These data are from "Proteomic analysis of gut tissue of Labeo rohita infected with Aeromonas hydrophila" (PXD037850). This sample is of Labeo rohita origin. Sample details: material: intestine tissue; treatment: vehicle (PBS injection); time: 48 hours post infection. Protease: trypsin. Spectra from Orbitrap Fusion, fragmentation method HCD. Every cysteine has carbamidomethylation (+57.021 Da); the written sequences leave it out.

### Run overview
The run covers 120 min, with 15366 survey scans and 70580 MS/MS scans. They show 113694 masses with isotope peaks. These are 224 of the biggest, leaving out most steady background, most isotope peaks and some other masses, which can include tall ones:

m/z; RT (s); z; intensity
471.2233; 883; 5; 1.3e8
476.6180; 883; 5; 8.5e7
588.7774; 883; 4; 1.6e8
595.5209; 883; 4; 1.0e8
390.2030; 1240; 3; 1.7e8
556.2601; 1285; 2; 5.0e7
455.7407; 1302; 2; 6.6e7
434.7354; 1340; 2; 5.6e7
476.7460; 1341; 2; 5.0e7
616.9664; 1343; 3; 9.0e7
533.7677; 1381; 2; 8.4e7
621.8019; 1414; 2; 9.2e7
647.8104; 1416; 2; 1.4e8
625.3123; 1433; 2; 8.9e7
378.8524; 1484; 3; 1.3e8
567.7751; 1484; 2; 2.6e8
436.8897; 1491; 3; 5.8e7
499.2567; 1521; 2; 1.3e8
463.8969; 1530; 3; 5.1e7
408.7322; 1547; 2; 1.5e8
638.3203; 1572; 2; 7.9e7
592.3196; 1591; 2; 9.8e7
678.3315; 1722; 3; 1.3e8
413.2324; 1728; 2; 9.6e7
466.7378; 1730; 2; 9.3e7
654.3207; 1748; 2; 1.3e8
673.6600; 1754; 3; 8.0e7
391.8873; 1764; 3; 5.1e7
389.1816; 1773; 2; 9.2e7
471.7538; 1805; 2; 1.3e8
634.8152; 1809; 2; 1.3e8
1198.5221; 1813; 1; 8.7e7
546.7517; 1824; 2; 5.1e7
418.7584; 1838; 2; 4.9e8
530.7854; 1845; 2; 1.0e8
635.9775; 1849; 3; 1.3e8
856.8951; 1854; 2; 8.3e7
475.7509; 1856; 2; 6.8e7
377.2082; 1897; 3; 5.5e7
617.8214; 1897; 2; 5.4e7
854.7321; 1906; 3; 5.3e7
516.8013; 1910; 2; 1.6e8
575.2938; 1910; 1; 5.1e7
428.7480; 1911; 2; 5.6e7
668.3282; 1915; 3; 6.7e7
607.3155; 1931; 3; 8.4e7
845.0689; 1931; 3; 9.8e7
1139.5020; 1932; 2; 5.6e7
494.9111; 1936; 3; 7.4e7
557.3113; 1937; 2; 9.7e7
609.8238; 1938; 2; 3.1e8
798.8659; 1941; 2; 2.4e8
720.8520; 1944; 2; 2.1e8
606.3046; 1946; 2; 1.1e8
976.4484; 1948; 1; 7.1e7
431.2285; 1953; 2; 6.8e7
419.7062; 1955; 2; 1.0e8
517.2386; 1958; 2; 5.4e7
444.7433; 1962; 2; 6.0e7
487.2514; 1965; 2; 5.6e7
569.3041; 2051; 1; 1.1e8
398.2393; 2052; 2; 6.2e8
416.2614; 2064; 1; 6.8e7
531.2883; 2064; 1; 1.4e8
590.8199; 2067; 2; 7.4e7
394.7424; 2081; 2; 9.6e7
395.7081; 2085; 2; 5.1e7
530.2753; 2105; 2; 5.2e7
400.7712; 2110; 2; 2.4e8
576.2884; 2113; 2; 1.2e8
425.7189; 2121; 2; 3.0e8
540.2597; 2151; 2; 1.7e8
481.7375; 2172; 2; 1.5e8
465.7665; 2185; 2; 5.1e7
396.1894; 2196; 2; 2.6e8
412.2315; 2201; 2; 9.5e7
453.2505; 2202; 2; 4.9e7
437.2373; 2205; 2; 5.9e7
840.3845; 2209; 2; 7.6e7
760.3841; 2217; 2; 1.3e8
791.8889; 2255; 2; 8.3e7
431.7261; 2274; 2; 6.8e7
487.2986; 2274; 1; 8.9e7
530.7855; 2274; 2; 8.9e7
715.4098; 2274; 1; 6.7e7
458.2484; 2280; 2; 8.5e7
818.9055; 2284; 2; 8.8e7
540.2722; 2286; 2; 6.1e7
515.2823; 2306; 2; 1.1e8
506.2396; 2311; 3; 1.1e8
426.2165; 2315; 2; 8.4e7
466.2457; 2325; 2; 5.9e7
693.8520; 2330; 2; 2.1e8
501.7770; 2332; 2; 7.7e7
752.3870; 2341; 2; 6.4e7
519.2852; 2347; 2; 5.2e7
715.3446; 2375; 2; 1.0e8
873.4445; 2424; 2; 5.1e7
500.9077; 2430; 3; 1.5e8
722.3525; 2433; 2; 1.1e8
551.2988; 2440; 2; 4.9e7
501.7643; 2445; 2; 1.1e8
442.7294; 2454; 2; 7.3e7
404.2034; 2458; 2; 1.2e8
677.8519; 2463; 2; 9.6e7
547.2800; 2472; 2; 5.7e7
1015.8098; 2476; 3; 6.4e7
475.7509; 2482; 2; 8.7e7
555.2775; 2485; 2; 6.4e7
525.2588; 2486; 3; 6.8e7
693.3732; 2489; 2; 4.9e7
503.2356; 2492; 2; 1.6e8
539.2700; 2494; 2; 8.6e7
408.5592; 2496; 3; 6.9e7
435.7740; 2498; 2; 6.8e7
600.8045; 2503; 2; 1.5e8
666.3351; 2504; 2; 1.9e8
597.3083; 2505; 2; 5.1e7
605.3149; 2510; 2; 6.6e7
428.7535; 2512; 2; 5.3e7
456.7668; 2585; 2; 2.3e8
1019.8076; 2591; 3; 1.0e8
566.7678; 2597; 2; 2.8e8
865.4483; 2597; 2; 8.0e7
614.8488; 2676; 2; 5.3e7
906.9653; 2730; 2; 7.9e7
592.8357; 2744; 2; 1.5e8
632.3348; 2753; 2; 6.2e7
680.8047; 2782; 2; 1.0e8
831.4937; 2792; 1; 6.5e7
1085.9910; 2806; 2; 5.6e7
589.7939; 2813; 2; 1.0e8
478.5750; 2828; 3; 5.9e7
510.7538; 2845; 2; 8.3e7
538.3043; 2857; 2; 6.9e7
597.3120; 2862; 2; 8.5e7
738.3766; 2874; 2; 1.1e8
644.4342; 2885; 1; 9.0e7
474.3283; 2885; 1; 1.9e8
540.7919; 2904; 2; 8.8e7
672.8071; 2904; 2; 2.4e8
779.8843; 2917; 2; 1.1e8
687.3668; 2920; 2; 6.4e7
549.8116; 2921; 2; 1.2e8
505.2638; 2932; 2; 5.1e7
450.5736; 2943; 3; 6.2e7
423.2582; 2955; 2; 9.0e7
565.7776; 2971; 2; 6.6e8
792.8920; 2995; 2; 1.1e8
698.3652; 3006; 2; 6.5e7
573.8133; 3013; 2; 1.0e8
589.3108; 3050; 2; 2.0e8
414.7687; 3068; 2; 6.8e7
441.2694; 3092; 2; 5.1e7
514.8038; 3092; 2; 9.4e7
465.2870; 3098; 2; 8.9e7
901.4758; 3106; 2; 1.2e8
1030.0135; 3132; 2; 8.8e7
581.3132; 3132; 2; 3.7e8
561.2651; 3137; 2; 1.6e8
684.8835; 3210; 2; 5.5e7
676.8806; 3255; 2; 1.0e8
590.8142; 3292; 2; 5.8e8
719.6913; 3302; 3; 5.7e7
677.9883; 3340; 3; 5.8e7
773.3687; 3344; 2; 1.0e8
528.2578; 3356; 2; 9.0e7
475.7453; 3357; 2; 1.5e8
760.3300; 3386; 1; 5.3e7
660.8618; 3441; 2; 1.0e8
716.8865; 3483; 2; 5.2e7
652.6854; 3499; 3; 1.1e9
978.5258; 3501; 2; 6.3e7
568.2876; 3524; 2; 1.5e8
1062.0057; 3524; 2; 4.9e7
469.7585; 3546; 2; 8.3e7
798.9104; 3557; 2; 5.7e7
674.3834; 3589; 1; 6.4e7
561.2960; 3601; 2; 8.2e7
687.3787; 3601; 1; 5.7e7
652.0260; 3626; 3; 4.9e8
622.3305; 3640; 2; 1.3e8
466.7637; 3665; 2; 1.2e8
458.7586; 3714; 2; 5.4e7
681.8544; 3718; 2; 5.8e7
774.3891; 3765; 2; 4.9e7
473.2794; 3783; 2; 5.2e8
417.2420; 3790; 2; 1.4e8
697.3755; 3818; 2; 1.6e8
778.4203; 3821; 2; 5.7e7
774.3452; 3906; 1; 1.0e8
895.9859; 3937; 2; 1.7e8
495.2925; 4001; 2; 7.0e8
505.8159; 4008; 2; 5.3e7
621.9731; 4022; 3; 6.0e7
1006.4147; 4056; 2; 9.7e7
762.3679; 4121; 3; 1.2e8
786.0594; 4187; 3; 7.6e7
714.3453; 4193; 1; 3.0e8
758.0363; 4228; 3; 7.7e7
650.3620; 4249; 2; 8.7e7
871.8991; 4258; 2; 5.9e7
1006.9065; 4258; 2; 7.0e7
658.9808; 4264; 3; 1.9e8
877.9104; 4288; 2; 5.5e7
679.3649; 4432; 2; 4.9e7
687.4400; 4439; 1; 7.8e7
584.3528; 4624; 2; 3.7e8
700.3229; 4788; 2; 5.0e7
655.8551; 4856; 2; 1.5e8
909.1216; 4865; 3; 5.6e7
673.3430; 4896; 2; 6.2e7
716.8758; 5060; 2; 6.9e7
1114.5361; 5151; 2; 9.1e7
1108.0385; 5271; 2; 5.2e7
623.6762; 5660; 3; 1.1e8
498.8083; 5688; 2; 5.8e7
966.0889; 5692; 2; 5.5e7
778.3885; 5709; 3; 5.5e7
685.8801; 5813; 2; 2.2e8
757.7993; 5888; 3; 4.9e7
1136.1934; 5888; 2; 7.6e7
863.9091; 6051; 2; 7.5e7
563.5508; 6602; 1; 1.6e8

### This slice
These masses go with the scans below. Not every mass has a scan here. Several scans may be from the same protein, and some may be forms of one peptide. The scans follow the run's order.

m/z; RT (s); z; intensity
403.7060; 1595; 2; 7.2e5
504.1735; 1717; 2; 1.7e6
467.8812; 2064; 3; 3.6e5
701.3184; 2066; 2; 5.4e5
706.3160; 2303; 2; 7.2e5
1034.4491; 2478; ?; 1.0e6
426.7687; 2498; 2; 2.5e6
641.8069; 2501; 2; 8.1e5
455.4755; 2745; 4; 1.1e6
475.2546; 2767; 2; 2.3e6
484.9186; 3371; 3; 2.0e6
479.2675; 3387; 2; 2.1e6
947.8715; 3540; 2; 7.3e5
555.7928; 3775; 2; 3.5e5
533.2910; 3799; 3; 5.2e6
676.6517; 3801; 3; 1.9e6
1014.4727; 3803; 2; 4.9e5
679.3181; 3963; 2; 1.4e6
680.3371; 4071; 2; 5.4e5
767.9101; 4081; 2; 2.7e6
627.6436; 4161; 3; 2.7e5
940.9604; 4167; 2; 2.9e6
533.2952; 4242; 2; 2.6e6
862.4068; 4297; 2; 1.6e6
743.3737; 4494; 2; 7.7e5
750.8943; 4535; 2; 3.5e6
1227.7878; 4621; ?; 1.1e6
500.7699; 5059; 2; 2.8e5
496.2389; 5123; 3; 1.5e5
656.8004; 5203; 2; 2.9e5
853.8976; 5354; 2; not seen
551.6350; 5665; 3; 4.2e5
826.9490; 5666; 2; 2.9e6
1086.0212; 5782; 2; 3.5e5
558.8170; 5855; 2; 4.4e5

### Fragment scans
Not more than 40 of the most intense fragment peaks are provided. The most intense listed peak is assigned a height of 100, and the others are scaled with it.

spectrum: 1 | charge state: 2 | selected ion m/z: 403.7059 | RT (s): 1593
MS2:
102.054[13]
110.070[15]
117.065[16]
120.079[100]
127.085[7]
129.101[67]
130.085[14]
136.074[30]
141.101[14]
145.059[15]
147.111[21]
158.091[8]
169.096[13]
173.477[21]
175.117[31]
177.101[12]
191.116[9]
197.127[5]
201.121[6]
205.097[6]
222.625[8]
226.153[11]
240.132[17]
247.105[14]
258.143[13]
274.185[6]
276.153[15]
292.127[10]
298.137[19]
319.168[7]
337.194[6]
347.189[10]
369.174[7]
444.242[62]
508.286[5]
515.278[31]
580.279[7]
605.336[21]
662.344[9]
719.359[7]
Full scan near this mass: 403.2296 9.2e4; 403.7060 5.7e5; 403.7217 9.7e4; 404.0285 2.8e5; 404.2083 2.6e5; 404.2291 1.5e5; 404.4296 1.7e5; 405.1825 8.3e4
Assignment: SGFAPAEK
Assignment confidence: 0.99
Source protein: LIM domain-containing protein (H4Q32_023293, A0ABQ8M878)
Peak labels: 147.111 y1, 276.153 y2, 347.189 y3, 444.242 y4, 222.625 y4^2, 515.278 y5, 258.143 y5^2, 662.344 y6, 145.059 b2, 292.127 b3, 129.101 y1-H2O, 130.085 y1-NH3, 117.065 a2, 141.101 internal-AP-CO, 169.096 internal-AP, 177.101 internal-GF-CO, 205.097 internal-GF, 240.132 internal-APA, 298.137 internal-PAE, 369.174 internal-APAE, 102.054 imm. E, 120.079 imm. F

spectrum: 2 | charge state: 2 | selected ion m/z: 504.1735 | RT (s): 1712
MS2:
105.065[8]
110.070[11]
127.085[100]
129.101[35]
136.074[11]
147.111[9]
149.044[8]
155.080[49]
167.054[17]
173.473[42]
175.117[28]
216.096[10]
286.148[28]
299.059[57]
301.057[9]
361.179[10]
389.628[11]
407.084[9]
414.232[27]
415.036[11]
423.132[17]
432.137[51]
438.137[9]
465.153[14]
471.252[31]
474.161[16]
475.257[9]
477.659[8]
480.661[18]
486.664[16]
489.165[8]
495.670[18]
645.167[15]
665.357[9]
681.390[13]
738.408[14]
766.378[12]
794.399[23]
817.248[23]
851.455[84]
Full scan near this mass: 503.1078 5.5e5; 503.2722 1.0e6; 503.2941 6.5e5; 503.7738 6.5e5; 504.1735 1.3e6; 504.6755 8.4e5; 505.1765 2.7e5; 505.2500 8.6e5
Assignment: no peptide assigned

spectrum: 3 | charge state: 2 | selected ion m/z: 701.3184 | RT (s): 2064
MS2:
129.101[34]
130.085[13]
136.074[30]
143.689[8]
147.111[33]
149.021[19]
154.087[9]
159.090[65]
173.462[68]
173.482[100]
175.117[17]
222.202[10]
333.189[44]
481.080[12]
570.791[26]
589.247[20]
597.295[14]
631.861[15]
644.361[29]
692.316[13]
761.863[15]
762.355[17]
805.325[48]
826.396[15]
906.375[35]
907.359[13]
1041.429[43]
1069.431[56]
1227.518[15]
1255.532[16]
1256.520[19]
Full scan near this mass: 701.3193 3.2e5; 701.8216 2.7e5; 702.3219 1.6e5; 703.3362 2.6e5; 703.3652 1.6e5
Assignment: RTESDTDTYWK
Assignment confidence: 0.99
Source protein: Saxitoxin and tetrodotoxin-binding 1-like protein (ROHU_029516, A0A498M5Q0)
Peak labels: 147.111 y1, 333.189 y2, 597.295 y4, 589.247 b5, 805.325 b7, 906.375 b8, 1069.431 b9, 1255.532 b10, 129.101 y1-H2O, 130.085 y1-NH3, 1227.518 y10-H2O, 692.316 prec-H2O^2, 136.074 imm. Y, 159.090 imm. W

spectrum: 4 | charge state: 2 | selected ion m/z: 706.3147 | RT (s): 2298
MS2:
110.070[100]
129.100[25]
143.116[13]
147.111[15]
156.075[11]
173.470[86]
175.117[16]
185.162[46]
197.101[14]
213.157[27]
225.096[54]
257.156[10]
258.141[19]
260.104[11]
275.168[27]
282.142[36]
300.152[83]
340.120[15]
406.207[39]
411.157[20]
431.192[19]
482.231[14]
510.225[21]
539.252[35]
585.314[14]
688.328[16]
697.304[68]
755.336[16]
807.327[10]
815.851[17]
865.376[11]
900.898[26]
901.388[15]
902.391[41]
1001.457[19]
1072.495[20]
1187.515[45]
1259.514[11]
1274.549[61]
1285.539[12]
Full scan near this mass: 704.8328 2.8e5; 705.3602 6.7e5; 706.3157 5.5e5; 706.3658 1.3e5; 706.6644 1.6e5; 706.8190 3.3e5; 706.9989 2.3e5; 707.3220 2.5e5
Assignment: HSDAVFTDNYSR
Assignment confidence: 0.99
Source protein: Equilibrative nucleoside transporter 1-like isoform X1 (ROHU_011761, A0A498LRE7)
Peak labels: 175.117 y1, 539.252 y4, 902.391 y7, 1001.457 y8, 1072.495 y9, 1187.515 y10, 1274.549 y11, 225.096 b2, 340.120 b3, 411.157 b4, 510.225 b5, 197.101 a2, 482.231 a5, 697.304 prec-H2O^2, 110.070 imm. H

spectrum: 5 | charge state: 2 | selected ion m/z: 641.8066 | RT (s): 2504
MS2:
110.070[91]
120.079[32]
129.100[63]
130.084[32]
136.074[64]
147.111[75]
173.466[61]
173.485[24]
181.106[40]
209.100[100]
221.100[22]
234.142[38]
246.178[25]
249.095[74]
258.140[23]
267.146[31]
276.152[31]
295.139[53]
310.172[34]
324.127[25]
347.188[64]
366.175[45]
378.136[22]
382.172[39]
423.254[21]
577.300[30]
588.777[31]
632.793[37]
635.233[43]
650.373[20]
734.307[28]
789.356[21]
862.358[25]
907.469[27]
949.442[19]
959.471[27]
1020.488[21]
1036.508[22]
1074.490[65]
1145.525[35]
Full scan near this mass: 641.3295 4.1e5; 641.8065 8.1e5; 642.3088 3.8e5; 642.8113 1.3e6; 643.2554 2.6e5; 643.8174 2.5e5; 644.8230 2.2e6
Assignment: HADGLFTSGYSK
Assignment confidence: 0.90
Source protein: Equilibrative nucleoside transporter 1-like isoform X1 (ROHU_011761, A0A498LRE7)
Peak labels: 147.111 y1, 234.142 y2, 959.471 y9, 1074.490 y10, 1145.525 y11, 209.100 b2, 324.127 b3, 129.100 y1-H2O, 130.084 y1-NH3, 181.106 a2, 632.793 prec-H2O^2, 110.070 imm. H, 120.079 imm. F, 136.074 imm. Y

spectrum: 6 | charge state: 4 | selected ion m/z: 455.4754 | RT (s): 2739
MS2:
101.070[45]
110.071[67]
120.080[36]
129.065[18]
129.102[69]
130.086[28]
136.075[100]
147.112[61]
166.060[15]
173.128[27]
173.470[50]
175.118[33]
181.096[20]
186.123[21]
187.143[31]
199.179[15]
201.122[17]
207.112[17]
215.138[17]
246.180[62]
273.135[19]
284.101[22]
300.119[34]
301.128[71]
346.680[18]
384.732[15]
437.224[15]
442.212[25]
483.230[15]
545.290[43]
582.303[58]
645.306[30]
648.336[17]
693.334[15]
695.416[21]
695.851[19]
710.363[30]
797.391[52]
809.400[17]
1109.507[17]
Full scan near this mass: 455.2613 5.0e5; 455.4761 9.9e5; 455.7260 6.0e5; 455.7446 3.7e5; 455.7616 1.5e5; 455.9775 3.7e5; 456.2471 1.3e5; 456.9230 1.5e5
Assignment: GAYHPFTHVYTPSDVK
Assignment confidence: 0.90
Source protein: Beta-hexosaminidase (H4Q32_002859, A0ABQ8MP34)
Peak labels: 147.112 y1, 246.180 y2, 545.290 y5, 809.400 y7, 695.851 y12^2, 129.065 b2, 129.102 y1-H2O, 130.086 y1-NH3, 101.070 a2, 300.119 internal-PSD, 483.230 internal-HPFT, 582.303 internal-PFTHV, 110.071 imm. H, 120.080 imm. F, 136.075 imm. Y

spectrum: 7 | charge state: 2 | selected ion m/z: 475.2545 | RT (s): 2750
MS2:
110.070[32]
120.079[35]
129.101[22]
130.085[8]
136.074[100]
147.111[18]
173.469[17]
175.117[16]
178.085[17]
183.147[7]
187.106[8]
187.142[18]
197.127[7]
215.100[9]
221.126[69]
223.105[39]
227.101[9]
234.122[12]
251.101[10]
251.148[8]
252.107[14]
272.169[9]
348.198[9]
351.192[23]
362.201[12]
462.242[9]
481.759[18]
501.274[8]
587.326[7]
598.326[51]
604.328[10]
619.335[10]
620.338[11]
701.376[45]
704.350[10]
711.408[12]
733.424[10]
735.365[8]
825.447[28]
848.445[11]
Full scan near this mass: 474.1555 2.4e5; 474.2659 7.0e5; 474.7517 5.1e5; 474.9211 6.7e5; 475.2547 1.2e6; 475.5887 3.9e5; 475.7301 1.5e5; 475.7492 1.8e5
Assignment: TFPELSQK
Assignment confidence: 0.99
Source protein: Beta-hexosaminidase (H4Q32_002859, A0ABQ8MP34)
Peak labels: 147.111 y1, 362.201 y3, 604.328 y5, 701.376 y6, 351.192 y6^2, 848.445 y7, 129.101 y1-H2O, 130.085 y1-NH3, 221.126 a2, 120.079 imm. F
Likely co-fragmented peptide: YSPLHNLPQTPR, 3+, precursor 474.92. Ions: 175.117 y1, 251.101 b2, 272.169 y2, 501.274 y4, 598.326 y5, 711.408 y6, 825.447 y7

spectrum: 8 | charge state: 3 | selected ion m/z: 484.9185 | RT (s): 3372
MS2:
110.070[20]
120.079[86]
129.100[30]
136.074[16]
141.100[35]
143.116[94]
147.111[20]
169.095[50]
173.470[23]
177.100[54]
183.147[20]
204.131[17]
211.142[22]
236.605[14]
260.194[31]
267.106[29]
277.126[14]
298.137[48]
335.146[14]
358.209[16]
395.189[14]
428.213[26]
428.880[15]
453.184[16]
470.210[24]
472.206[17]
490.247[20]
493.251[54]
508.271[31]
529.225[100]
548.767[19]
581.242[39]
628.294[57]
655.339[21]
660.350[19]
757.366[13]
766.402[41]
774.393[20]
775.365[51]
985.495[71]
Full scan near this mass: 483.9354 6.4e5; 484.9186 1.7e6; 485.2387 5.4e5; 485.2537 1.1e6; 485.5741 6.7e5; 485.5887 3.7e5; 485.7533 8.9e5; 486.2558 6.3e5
Assignment: GIPAEPLFVGHCR
Assignment confidence: 0.99
Source protein: Beta-hexosaminidase (H4Q32_002859, A0ABQ8MP34)
Peak labels: 335.146 y2, 472.206 y3, 236.605 y3^2, 529.225 y4, 628.294 y5, 775.365 y6, 985.495 y8, 493.251 y8^2, 428.213 y11^3, 548.767 y9-H2O^2, 143.116 a2, 141.100 internal-PA-CO, 169.095 internal-PA, 183.147 internal-IP-CO, 211.142 internal-IP, 298.137 internal-PAE, 358.209 internal-PLF, 395.189 internal-PAEP, 508.271 internal-PAEPL, 655.339 internal-PAEPLF, 110.070 imm. H, 120.079 imm. F

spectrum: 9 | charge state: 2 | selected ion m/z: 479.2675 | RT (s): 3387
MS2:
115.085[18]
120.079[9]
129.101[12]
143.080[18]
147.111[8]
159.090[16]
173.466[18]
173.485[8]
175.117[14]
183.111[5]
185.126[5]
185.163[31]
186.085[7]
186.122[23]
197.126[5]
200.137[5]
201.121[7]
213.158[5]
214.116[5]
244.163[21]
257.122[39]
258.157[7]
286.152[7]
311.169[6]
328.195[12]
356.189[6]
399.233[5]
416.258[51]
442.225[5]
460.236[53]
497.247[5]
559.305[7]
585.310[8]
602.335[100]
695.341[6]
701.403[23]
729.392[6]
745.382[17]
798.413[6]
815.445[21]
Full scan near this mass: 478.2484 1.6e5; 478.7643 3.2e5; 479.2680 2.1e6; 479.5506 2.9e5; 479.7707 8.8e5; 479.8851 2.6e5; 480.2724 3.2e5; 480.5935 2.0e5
Assignment: AANVWGALR
Assignment confidence: 0.99
Source protein: Beta-hexosaminidase (H4Q32_002859, A0ABQ8MP34)
Peak labels: 175.117 y1, 416.258 y4, 602.335 y5, 701.403 y6, 815.445 y7, 143.080 b2, 257.122 b3, 356.189 b4, 399.233 y4-NH3, 585.310 y5-NH3, 798.413 y7-NH3, 115.085 a2, 328.195 a4, 185.126 internal-AL, 186.085 internal-AN, 186.122 internal-NV-CO, 214.116 internal-NV, 258.157 internal-VW-CO, 286.152 internal-VW, 159.090 imm. W

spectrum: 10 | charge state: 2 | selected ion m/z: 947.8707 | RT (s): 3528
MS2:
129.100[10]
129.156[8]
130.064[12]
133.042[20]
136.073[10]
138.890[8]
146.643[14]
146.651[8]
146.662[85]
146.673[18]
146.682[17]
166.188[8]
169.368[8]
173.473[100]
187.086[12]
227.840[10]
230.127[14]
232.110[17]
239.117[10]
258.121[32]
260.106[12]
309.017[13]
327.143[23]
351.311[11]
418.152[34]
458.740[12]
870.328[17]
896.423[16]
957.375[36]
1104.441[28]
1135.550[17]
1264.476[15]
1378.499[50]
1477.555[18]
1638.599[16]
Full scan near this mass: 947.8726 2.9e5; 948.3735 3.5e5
Assignment: AWCVNCFSCSTCNTK
Assignment confidence: 0.99
Source protein: LIM domain-containing protein (H4Q32_023293, A0ABQ8M878)
Peak labels: 870.328 y7, 957.375 y8, 1104.441 y9, 1264.476 y10, 1378.499 y11, 1477.555 y12, 258.121 b2, 418.152 b3, 129.100 y1-H2O, 230.127 a2, 133.042 imm. C(cam)

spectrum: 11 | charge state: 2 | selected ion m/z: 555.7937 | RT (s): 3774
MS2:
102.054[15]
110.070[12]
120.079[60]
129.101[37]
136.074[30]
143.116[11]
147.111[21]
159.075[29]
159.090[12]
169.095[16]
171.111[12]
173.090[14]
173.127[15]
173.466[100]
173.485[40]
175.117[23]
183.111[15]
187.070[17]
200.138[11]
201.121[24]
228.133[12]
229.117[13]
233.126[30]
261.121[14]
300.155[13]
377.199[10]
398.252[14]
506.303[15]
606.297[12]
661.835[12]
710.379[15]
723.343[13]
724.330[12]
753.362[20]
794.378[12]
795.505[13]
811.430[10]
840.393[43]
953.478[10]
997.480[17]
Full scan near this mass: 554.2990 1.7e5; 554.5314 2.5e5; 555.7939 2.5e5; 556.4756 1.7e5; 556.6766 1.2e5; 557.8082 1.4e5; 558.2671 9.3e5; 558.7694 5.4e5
Assignment: no peptide assigned

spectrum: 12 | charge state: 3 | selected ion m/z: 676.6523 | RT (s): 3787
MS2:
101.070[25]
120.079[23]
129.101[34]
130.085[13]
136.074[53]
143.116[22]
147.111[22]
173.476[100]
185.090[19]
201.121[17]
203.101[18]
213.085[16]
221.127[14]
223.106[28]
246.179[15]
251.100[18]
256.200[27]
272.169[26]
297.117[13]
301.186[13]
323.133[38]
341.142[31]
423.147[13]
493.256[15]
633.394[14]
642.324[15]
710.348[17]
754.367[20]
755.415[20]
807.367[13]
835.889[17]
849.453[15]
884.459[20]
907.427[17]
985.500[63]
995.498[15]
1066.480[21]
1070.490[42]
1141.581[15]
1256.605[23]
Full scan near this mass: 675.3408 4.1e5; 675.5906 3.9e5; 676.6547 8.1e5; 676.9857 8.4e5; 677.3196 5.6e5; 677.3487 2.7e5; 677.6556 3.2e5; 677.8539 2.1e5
Assignment: ETQYSYDGVTELCHVVK
Assignment confidence: 0.90
Source protein: Saxitoxin and tetrodotoxin-binding 1-like protein (ROHU_029516, A0A498M5Q0)
Peak labels: 147.111 y1, 246.179 y2, 642.324 y5, 755.415 y6, 884.459 y7, 985.500 y8, 493.256 y8^2, 1141.581 y10, 1256.605 y11, 710.348 y12^2, 129.101 y1-H2O, 130.085 y1-NH3, 213.085 b2-H2O, 341.142 b3-H2O, 203.101 a2, 423.147 internal-SYDG, 101.070 imm. Q, 136.074 imm. Y

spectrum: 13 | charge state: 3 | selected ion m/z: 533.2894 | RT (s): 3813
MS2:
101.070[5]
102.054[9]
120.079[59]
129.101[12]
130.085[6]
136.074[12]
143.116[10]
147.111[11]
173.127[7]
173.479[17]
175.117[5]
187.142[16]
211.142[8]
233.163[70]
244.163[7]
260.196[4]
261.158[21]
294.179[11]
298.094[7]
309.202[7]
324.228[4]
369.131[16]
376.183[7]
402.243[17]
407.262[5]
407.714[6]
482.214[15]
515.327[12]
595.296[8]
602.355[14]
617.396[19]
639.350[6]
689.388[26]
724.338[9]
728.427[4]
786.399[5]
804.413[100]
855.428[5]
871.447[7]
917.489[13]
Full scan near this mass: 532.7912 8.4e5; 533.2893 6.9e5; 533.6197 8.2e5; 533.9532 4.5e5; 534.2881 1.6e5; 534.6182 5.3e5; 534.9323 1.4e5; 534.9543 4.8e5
Assignment: CHAIIEEQPLIFK
Assignment confidence: 0.90
Source protein: LIM domain-containing protein (H4Q32_023293, A0ABQ8M878)
Peak labels: 147.111 y1, 294.179 y2, 407.262 y3, 617.396 y5, 309.202 y5^2, 298.094 b2, 369.131 b3, 482.214 b4, 595.296 b5, 724.338 b6, 129.101 y1-H2O, 130.085 y1-NH3, 728.427 y6-NH3, 324.228 internal-PLI, 101.070 imm. Q, 102.054 imm. E, 120.079 imm. F
Likely co-fragmented peptide: FLDSSIGIGR, 2+, precursor 532.79. Ions: 175.117 y1, 261.158 b2, 376.183 b3, 402.243 y4, 515.327 y5, 602.355 y6, 689.388 y7, 804.413 y8

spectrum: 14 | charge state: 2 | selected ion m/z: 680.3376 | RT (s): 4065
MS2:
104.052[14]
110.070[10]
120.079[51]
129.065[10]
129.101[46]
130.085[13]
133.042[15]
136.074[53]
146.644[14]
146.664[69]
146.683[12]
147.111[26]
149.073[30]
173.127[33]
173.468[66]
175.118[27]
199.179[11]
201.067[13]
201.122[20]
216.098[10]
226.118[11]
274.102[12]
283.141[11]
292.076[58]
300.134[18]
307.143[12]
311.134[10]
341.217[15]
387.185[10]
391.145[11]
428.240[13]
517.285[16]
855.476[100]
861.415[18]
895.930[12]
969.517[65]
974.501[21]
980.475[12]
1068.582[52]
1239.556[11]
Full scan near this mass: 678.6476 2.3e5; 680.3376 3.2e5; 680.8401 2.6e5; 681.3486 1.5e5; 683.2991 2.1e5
Assignment: MCVNPQLGWVR
Assignment confidence: 0.99
Source protein: C-C motif chemokine (ROHU_027003, A0A498MBY5)
Peak labels: 175.118 y1, 517.285 y4, 855.476 y7, 428.240 y7^2, 969.517 y8, 1068.582 y9, 292.076 b2, 391.145 b3, 104.052 imm. M, 133.042 imm. C(cam)

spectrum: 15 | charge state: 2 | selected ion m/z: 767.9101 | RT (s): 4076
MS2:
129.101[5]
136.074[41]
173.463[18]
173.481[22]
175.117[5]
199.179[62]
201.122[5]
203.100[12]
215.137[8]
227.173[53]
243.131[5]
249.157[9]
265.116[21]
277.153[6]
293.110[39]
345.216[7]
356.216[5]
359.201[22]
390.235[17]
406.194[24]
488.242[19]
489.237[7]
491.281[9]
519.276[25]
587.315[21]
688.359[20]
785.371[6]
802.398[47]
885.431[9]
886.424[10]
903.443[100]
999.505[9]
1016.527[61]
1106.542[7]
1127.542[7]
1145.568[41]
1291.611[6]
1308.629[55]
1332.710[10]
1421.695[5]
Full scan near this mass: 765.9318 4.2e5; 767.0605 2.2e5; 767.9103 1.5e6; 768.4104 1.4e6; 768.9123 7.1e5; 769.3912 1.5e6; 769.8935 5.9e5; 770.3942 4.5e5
Assignment: LLYELTNTVERPS
Assignment confidence: 0.99
Source protein: Equilibrative nucleoside transporter 1-like isoform X1 (ROHU_011761, A0A498LRE7)
Peak labels: 203.100 y2, 359.201 y3, 488.242 y4, 587.315 y5, 688.359 y6, 802.398 y7, 903.443 y8, 1016.527 y9, 1145.568 y10, 1308.629 y11, 227.173 b2, 390.235 b3, 519.276 b4, 1332.710 b11, 785.371 y7-NH3, 885.431 y8-H2O, 886.424 y8-NH3, 999.505 y9-NH3, 1291.611 y11-NH3, 199.179 a2, 491.281 a4, 201.122 internal-TV, 215.137 internal-LT, 243.131 internal-EL, 249.157 internal-LY-CO, 265.116 internal-YE-CO, 277.153 internal-LY, 293.110 internal-YE, 406.194 internal-LYE, 136.074 imm. Y

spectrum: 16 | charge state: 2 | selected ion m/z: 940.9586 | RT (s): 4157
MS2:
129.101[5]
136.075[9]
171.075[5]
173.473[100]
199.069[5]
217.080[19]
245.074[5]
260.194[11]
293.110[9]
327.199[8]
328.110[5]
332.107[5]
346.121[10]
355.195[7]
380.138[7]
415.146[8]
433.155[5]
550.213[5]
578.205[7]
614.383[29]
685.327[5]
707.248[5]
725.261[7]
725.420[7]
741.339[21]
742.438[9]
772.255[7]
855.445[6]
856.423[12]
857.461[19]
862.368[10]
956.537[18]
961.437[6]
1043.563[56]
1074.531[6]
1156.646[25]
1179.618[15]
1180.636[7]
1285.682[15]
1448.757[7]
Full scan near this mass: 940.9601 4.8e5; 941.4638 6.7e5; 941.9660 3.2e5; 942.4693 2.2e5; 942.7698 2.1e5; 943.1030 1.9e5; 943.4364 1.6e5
Assignment: TDESYELSVDQPSAVLK
Assignment confidence: 0.99
Source protein: Beta-hexosaminidase (H4Q32_002859, A0ABQ8MP34)
Peak labels: 260.194 y2, 614.383 y6, 742.438 y7, 857.461 y8, 956.537 y9, 1043.563 y10, 1156.646 y11, 1285.682 y12, 1448.757 y13, 217.080 b2, 346.121 b3, 433.155 b4, 725.261 b6, 129.101 y1-H2O, 725.420 y7-NH3, 199.069 b2-H2O, 328.110 b3-H2O, 415.146 b4-H2O, 578.205 b5-H2O, 707.248 b6-H2O, 245.074 internal-DE, 293.110 internal-YE, 332.107 internal-DES, 355.195 internal-PSAV, 136.075 imm. Y

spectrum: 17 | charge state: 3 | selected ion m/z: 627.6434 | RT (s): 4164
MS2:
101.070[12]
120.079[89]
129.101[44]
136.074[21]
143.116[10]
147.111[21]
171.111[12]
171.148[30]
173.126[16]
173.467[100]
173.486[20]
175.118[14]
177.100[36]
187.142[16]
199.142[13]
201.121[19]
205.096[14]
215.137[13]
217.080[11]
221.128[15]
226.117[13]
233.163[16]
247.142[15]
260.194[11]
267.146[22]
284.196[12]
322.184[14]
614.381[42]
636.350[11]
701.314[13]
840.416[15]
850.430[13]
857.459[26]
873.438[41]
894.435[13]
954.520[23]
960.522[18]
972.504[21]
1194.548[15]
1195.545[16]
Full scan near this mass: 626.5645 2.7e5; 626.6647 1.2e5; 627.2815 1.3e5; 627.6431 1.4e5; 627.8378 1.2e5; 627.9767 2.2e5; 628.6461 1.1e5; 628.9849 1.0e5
Same neutral mass as scan 16, at another charge and at about the same time. Recurring here: that scan's b2, y2, y6 and y8.
Assignment: TDESYELSVDQPSAVLK
Assignment confidence: 0.90
Source protein: Beta-hexosaminidase (H4Q32_002859, A0ABQ8MP34)
Peak labels: 147.111 y1, 260.194 y2, 614.381 y6, 857.459 y8, 217.080 b2, 129.101 y1-H2O, 101.070 imm. Q, 136.074 imm. Y

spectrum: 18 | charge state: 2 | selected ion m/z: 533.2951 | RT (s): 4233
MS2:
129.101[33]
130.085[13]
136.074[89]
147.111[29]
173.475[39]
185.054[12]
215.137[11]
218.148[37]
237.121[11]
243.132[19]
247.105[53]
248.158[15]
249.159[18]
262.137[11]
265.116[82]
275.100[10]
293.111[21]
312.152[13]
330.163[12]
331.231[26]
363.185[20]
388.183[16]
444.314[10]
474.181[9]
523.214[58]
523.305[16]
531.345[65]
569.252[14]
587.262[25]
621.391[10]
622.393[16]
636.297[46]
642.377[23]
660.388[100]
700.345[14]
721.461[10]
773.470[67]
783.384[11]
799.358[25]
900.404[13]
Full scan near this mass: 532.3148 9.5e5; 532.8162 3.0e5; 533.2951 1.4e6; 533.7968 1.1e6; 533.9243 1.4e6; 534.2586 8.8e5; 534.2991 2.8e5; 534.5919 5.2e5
Assignment: EYLESLLAK
Assignment confidence: 0.99
Source protein: Equilibrative nucleoside transporter 1-like isoform X1 (ROHU_011761, A0A498LRE7)
Peak labels: 147.111 y1, 218.148 y2, 331.231 y3, 444.314 y4, 531.345 y5, 660.388 y6, 773.470 y7, 293.111 b2, 129.101 y1-H2O, 130.085 y1-NH3, 642.377 y6-H2O, 275.100 b2-H2O, 388.183 b3-H2O, 265.116 a2, 215.137 internal-LE-CO, 243.132 internal-LE, 312.152 internal-LES-H2O, 330.163 internal-LES, 136.074 imm. Y
Likely co-fragmented peptide: DDDKLLTYLCTDK, 3+, precursor 533.92. Ions: 262.137 y2, 363.185 y3, 474.181 b4, 523.214 y4, 587.262 b5, 636.297 y5, 700.345 b6, 799.358 y6, 900.404 y7

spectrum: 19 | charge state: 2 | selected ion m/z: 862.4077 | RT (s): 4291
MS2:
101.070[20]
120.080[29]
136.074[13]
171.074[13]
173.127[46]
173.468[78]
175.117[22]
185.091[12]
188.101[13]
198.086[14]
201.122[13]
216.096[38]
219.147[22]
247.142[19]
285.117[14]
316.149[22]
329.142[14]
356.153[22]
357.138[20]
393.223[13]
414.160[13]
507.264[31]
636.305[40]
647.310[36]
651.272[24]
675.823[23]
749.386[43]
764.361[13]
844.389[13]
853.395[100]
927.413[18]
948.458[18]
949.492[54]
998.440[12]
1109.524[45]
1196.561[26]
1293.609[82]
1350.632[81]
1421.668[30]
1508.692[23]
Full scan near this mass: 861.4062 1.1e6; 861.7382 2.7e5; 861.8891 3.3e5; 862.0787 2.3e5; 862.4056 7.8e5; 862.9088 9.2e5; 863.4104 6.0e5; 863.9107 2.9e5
Assignment: QSSAGPSCSLLENAFR
Assignment confidence: 0.99
Source protein: Beta-hexosaminidase (H4Q32_002859, A0ABQ8MP34)
Peak labels: 175.117 y1, 393.223 y3, 507.264 y4, 636.305 y5, 749.386 y6, 949.492 y8, 1109.524 y9, 1196.561 y10, 1293.609 y11, 647.310 y11^2, 1350.632 y12, 675.823 y12^2, 1421.668 y13, 1508.692 y14, 216.096 b2, 198.086 b2-H2O, 285.117 b3-H2O, 356.153 b4-H2O, 357.138 b4-NH3, 414.160 b5-NH3, 101.070 a1, 188.101 a2, 853.395 prec-H2O^2, 173.127 internal-SL-CO, 185.091 internal-PS, 201.122 internal-SL, 120.080 imm. F

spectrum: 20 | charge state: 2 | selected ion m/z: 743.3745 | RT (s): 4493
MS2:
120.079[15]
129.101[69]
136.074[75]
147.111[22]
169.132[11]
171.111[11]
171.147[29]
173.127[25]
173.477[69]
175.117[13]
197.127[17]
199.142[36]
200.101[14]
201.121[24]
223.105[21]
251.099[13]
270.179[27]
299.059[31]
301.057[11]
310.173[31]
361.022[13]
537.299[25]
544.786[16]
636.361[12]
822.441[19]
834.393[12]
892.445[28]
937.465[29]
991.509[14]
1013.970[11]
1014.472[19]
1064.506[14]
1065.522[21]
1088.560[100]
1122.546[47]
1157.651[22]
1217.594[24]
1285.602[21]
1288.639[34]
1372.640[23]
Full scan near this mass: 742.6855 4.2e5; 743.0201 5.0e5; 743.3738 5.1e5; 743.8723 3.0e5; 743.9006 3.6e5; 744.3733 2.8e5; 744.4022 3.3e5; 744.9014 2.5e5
Assignment: ISYGQDWVNIYK
Assignment confidence: 0.99
Source protein: Beta-hexosaminidase (H4Q32_002859, A0ABQ8MP34)
Peak labels: 147.111 y1, 310.173 y2, 537.299 y4, 636.361 y5, 822.441 y6, 937.465 y7, 1065.522 y8, 1122.546 y9, 1285.602 y10, 1372.640 y11, 201.121 b2, 129.101 y1-H2O, 173.127 a2, 136.074 imm. Y

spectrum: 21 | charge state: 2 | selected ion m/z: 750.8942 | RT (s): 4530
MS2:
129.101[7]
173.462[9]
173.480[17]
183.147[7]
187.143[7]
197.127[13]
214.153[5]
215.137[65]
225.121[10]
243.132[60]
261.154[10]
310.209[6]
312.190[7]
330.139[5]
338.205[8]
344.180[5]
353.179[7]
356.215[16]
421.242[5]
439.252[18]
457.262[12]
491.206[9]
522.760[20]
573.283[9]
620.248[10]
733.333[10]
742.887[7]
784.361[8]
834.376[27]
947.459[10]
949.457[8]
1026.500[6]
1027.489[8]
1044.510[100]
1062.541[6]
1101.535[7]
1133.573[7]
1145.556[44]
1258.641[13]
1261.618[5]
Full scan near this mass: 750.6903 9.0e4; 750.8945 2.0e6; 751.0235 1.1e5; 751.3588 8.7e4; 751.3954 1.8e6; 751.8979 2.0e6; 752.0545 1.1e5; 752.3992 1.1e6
Assignment: ELITPLTLEDDNK
Assignment confidence: 0.99
Source protein: Saxitoxin and tetrodotoxin-binding 1-like protein (ROHU_029516, A0A498M5Q0)
Peak labels: 261.154 y2, 491.206 y4, 620.248 y5, 733.333 y6, 834.376 y7, 947.459 y8, 1044.510 y9, 522.760 y9^2, 1145.556 y10, 573.283 y10^2, 1258.641 y11, 243.132 b2, 356.215 b3, 457.262 b4, 129.101 y1-H2O, 1026.500 y9-H2O, 1027.489 y9-NH3, 225.121 b2-H2O, 338.205 b3-H2O, 439.252 b4-H2O, 215.137 a2, 312.190 internal-ITP, 344.180 internal-TLE

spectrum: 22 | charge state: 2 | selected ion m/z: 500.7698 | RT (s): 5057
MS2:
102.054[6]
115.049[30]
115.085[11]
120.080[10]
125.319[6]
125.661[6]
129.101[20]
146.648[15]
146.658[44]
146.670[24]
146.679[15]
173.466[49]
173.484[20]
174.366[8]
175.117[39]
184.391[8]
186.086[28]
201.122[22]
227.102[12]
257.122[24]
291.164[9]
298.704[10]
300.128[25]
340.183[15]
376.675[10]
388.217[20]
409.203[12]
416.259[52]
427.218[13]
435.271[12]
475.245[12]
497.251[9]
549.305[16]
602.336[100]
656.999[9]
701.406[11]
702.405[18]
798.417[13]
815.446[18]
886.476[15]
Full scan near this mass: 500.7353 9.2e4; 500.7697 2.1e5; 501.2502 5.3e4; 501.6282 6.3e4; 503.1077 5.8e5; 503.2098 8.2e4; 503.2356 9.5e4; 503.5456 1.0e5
Compared with scan 9, the neutral mass is about 43.00 Da heavier. Recurring here: scan 9's y1, y4, y5, y6 and y7. Shifted by that mass: scan 9's b2 to 186.086, b3 to 300.128.
Assignment: [Carbamyl]-AANVWGALR
Assignment confidence: 0.85
Source protein: Beta-hexosaminidase (H4Q32_002859, A0ABQ8MP34)
Peak labels: 175.117 y1, 416.259 y4, 602.336 y5, 701.406 y6, 815.446 y7, 886.476 y8, 115.049 b1, 186.086 b2, 300.128 b3, 798.417 y7-NH3

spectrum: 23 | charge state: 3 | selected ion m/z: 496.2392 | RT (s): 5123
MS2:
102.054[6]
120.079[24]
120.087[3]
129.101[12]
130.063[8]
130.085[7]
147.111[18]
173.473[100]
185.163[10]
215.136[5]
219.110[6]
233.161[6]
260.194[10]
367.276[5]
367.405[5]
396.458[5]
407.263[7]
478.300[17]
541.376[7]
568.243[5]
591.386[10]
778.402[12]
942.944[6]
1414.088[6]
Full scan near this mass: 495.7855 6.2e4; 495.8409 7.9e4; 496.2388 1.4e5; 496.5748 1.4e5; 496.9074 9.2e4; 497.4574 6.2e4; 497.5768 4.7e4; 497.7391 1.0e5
Assignment: no confident match

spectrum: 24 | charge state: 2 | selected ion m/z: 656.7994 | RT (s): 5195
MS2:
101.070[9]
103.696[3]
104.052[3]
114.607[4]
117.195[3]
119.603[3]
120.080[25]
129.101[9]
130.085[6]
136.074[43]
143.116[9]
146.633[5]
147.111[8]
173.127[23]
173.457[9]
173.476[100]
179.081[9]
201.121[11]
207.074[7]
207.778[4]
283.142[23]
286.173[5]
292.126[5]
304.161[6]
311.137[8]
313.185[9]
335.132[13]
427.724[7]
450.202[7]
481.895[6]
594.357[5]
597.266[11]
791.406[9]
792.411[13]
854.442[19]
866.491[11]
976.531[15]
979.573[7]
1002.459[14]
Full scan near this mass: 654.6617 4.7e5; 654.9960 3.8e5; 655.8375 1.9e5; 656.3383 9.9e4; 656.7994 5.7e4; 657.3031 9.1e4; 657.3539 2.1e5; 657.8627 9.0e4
Assignment: YFEYIFGDMK
Assignment confidence: 0.90
Source protein: Beta-hexosaminidase (H4Q32_002859, A0ABQ8MP34)
Peak labels: 147.111 y1, 450.202 y4, 597.266 y5, 1002.459 y8, 311.137 b2, 129.101 y1-H2O, 130.085 y1-NH3, 283.142 a2, 104.052 imm. M, 120.080 imm. F, 136.074 imm. Y

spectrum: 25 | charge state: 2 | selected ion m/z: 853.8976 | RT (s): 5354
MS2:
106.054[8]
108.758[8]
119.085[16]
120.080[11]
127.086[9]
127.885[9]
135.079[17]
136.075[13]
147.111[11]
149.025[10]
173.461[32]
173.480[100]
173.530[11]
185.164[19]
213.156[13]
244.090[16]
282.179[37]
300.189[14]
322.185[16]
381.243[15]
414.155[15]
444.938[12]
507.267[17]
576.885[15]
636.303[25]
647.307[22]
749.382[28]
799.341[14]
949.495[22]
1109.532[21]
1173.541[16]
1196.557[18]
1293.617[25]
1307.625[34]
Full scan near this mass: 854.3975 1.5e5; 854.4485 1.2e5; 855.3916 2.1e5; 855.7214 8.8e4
Against scan 19, the neutral mass is about 17.02 Da lighter. The peaks in common include that scan's y4, y5, y6, y8, y9, y10, y11 and y11^2.
Assignment: [Gln->pyro-Glu]-QSSAGPSCSLLENAFR
Assignment confidence: 0.99
Source protein: Beta-hexosaminidase (H4Q32_002859, A0ABQ8MP34)
Peak labels: 322.185 y2, 507.267 y4, 636.303 y5, 749.382 y6, 949.495 y8, 1109.532 y9, 1196.557 y10, 1293.617 y11, 647.307 y11^2, 414.155 b5, 120.080 imm. F

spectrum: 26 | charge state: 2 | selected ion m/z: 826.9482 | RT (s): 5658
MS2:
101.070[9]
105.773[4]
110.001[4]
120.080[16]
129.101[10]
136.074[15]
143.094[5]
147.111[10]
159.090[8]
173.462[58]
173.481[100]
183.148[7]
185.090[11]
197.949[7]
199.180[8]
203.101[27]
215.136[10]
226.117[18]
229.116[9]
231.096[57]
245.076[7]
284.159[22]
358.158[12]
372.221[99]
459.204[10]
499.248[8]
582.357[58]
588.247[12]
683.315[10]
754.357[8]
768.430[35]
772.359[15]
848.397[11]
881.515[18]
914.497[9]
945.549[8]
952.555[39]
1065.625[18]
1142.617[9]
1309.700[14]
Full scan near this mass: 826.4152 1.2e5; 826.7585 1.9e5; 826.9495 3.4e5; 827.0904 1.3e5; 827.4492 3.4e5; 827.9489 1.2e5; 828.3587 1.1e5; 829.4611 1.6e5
Assignment: TELDEIALWPLPQK
Assignment confidence: 0.99
Source protein: Beta-hexosaminidase (H4Q32_002859, A0ABQ8MP34)
Peak labels: 147.111 y1, 372.221 y3, 582.357 y5, 768.430 y6, 881.515 y7, 952.555 y8, 1065.625 y9, 1309.700 y11, 231.096 b2, 459.204 b4, 588.247 b5, 772.359 b7, 129.101 y1-H2O, 683.315 b6-H2O, 754.357 b7-H2O, 203.101 a2, 226.117 internal-PQ, 229.116 internal-LD, 245.076 internal-DE, 358.158 internal-ELD, 101.070 imm. Q, 159.090 imm. W

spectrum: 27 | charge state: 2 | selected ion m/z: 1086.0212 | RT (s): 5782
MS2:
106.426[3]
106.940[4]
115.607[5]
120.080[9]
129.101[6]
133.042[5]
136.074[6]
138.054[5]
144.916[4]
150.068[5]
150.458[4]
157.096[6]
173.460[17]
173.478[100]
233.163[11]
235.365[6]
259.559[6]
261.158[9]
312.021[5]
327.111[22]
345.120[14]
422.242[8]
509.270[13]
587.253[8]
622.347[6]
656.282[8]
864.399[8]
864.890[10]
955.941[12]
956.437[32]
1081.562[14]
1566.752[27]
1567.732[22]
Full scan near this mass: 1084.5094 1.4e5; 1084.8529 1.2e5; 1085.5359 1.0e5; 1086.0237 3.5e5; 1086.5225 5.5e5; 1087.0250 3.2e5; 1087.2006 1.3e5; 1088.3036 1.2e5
Assignment: FLPSCPDCLTMNIISQFK
Assignment confidence: 0.90
Source protein: Saxitoxin and tetrodotoxin-binding 1-like protein (ROHU_029516, A0A498M5Q0)
Peak labels: 422.242 y3, 509.270 y4, 622.347 y5, 1081.562 y9, 1566.752 y13, 955.941 y16^2, 261.158 b2, 129.101 y1-H2O, 587.253 b5-H2O, 233.163 a2, 327.111 internal-PSC-H2O, 345.120 internal-PSC, 120.080 imm. F, 133.042 imm. C(cam)

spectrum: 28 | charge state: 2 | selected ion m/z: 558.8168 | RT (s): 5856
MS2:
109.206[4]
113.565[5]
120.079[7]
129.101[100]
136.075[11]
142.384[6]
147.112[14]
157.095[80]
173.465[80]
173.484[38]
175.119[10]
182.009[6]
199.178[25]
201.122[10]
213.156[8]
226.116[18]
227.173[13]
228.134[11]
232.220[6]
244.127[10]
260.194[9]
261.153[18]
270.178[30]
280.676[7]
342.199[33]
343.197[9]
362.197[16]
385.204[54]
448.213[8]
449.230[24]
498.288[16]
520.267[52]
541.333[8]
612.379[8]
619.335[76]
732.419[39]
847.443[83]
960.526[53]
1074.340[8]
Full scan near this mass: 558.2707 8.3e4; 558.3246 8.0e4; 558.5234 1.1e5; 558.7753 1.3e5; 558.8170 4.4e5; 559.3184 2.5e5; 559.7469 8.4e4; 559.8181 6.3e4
Assignment: [Carbamyl]-LLDIVASTNK
Assignment confidence: 0.90
Source protein: Beta-hexosaminidase (H4Q32_002859, A0ABQ8MP34)
Peak labels: 147.112 y1, 261.153 y2, 362.197 y3, 449.230 y4, 520.267 y5, 619.335 y6, 732.419 y7, 847.443 y8, 960.526 y9, 157.095 b1, 270.178 b2, 385.204 b3, 498.288 b4, 244.127 y2-NH3, 129.101 a1, 213.156 internal-IV, 342.199 internal-LDI

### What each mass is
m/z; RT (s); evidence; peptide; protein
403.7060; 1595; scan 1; SGFAPAEK; LIM domain-containing protein (A0ABQ8M878)
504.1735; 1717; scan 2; unassigned; -
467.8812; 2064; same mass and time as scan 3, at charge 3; RTESDTDTYWK; Saxitoxin and tetrodotoxin-binding 1-like protein (A0A498M5Q0)
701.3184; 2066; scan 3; RTESDTDTYWK; Saxitoxin and tetrodotoxin-binding 1-like protein (A0A498M5Q0)
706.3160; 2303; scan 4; HSDAVFTDNYSR; Equilibrative nucleoside transporter 1-like isoform X1 (A0A498LRE7)
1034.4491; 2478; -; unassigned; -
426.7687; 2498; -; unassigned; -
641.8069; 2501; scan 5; HADGLFTSGYSK; Equilibrative nucleoside transporter 1-like isoform X1 (A0A498LRE7)
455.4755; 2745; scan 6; GAYHPFTHVYTPSDVK; Beta-hexosaminidase (A0ABQ8MP34)
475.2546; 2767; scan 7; TFPELSQK; Beta-hexosaminidase (A0ABQ8MP34)
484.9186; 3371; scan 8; GIPAEPLFVGHCR; Beta-hexosaminidase (A0ABQ8MP34)
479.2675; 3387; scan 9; AANVWGALR; Beta-hexosaminidase (A0ABQ8MP34)
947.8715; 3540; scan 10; AWCVNCFSCSTCNTK; LIM domain-containing protein (A0ABQ8M878)
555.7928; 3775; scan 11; unassigned; -
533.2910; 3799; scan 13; CHAIIEEQPLIFK; LIM domain-containing protein (A0ABQ8M878)
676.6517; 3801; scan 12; ETQYSYDGVTELCHVVK; Saxitoxin and tetrodotoxin-binding 1-like protein (A0A498M5Q0)
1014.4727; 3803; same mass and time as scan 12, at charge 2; ETQYSYDGVTELCHVVK; Saxitoxin and tetrodotoxin-binding 1-like protein (A0A498M5Q0)
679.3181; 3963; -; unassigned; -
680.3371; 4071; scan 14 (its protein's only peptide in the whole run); MCVNPQLGWVR; C-C motif chemokine (A0A498MBY5) (rests on one peptide)
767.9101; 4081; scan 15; LLYELTNTVERPS; Equilibrative nucleoside transporter 1-like isoform X1 (A0A498LRE7)
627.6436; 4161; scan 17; TDESYELSVDQPSAVLK; Beta-hexosaminidase (A0ABQ8MP34)
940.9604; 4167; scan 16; TDESYELSVDQPSAVLK; Beta-hexosaminidase (A0ABQ8MP34)
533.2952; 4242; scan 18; EYLESLLAK; Equilibrative nucleoside transporter 1-like isoform X1 (A0A498LRE7)
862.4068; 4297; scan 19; QSSAGPSCSLLENAFR; Beta-hexosaminidase (A0ABQ8MP34)
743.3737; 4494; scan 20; ISYGQDWVNIYK; Beta-hexosaminidase (A0ABQ8MP34)
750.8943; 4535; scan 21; ELITPLTLEDDNK; Saxitoxin and tetrodotoxin-binding 1-like protein (A0A498M5Q0)
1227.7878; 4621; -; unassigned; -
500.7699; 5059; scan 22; [Carbamyl]-AANVWGALR; Beta-hexosaminidase (A0ABQ8MP34)
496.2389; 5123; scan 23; unassigned; -
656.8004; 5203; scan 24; YFEYIFGDMK; Beta-hexosaminidase (A0ABQ8MP34)
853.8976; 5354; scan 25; [Gln->pyro-Glu]-QSSAGPSCSLLENAFR; Beta-hexosaminidase (A0ABQ8MP34)
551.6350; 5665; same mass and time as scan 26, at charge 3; TELDEIALWPLPQK; Beta-hexosaminidase (A0ABQ8MP34)
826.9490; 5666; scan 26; TELDEIALWPLPQK; Beta-hexosaminidase (A0ABQ8MP34)
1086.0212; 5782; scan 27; FLPSCPDCLTMNIISQFK; Saxitoxin and tetrodotoxin-binding 1-like protein (A0A498M5Q0)
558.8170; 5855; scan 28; [Carbamyl]-LLDIVASTNK; Beta-hexosaminidase (A0ABQ8MP34)

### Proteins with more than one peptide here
- Scans 1, 10 and 13: 3 peptides of LIM domain-containing protein (H4Q32_023293, A0ABQ8M878). These scans cover residues 15-22, 138-150 and 261-275 of its 362 residues.
- Scans 3, 12, 21 and 27: 4 peptides of Saxitoxin and tetrodotoxin-binding 1-like protein (ROHU_029516, A0A498M5Q0). These scans cover residues 26-38, 118-135, 151-161 and 171-187 of its 202 residues.
- Scans 4, 5, 15 and 18: 4 peptides of Equilibrative nucleoside transporter 1-like isoform X1 (ROHU_011761, A0A498LRE7). These scans cover residues 68-80, 82-93, 102-110 and 126-137 of its 580 residues.
- Scans 6, 7, 8, 9, 16, 17, 19, 20, 22, 24, 25, 26 and 28: 10 peptides of Beta-hexosaminidase (H4Q32_002859, A0ABQ8MP34). These scans cover residues 30-43, 65-80, 82-91, 127-152, 232-255, 355-364, 474-485 and 560-572 of its 578 residues.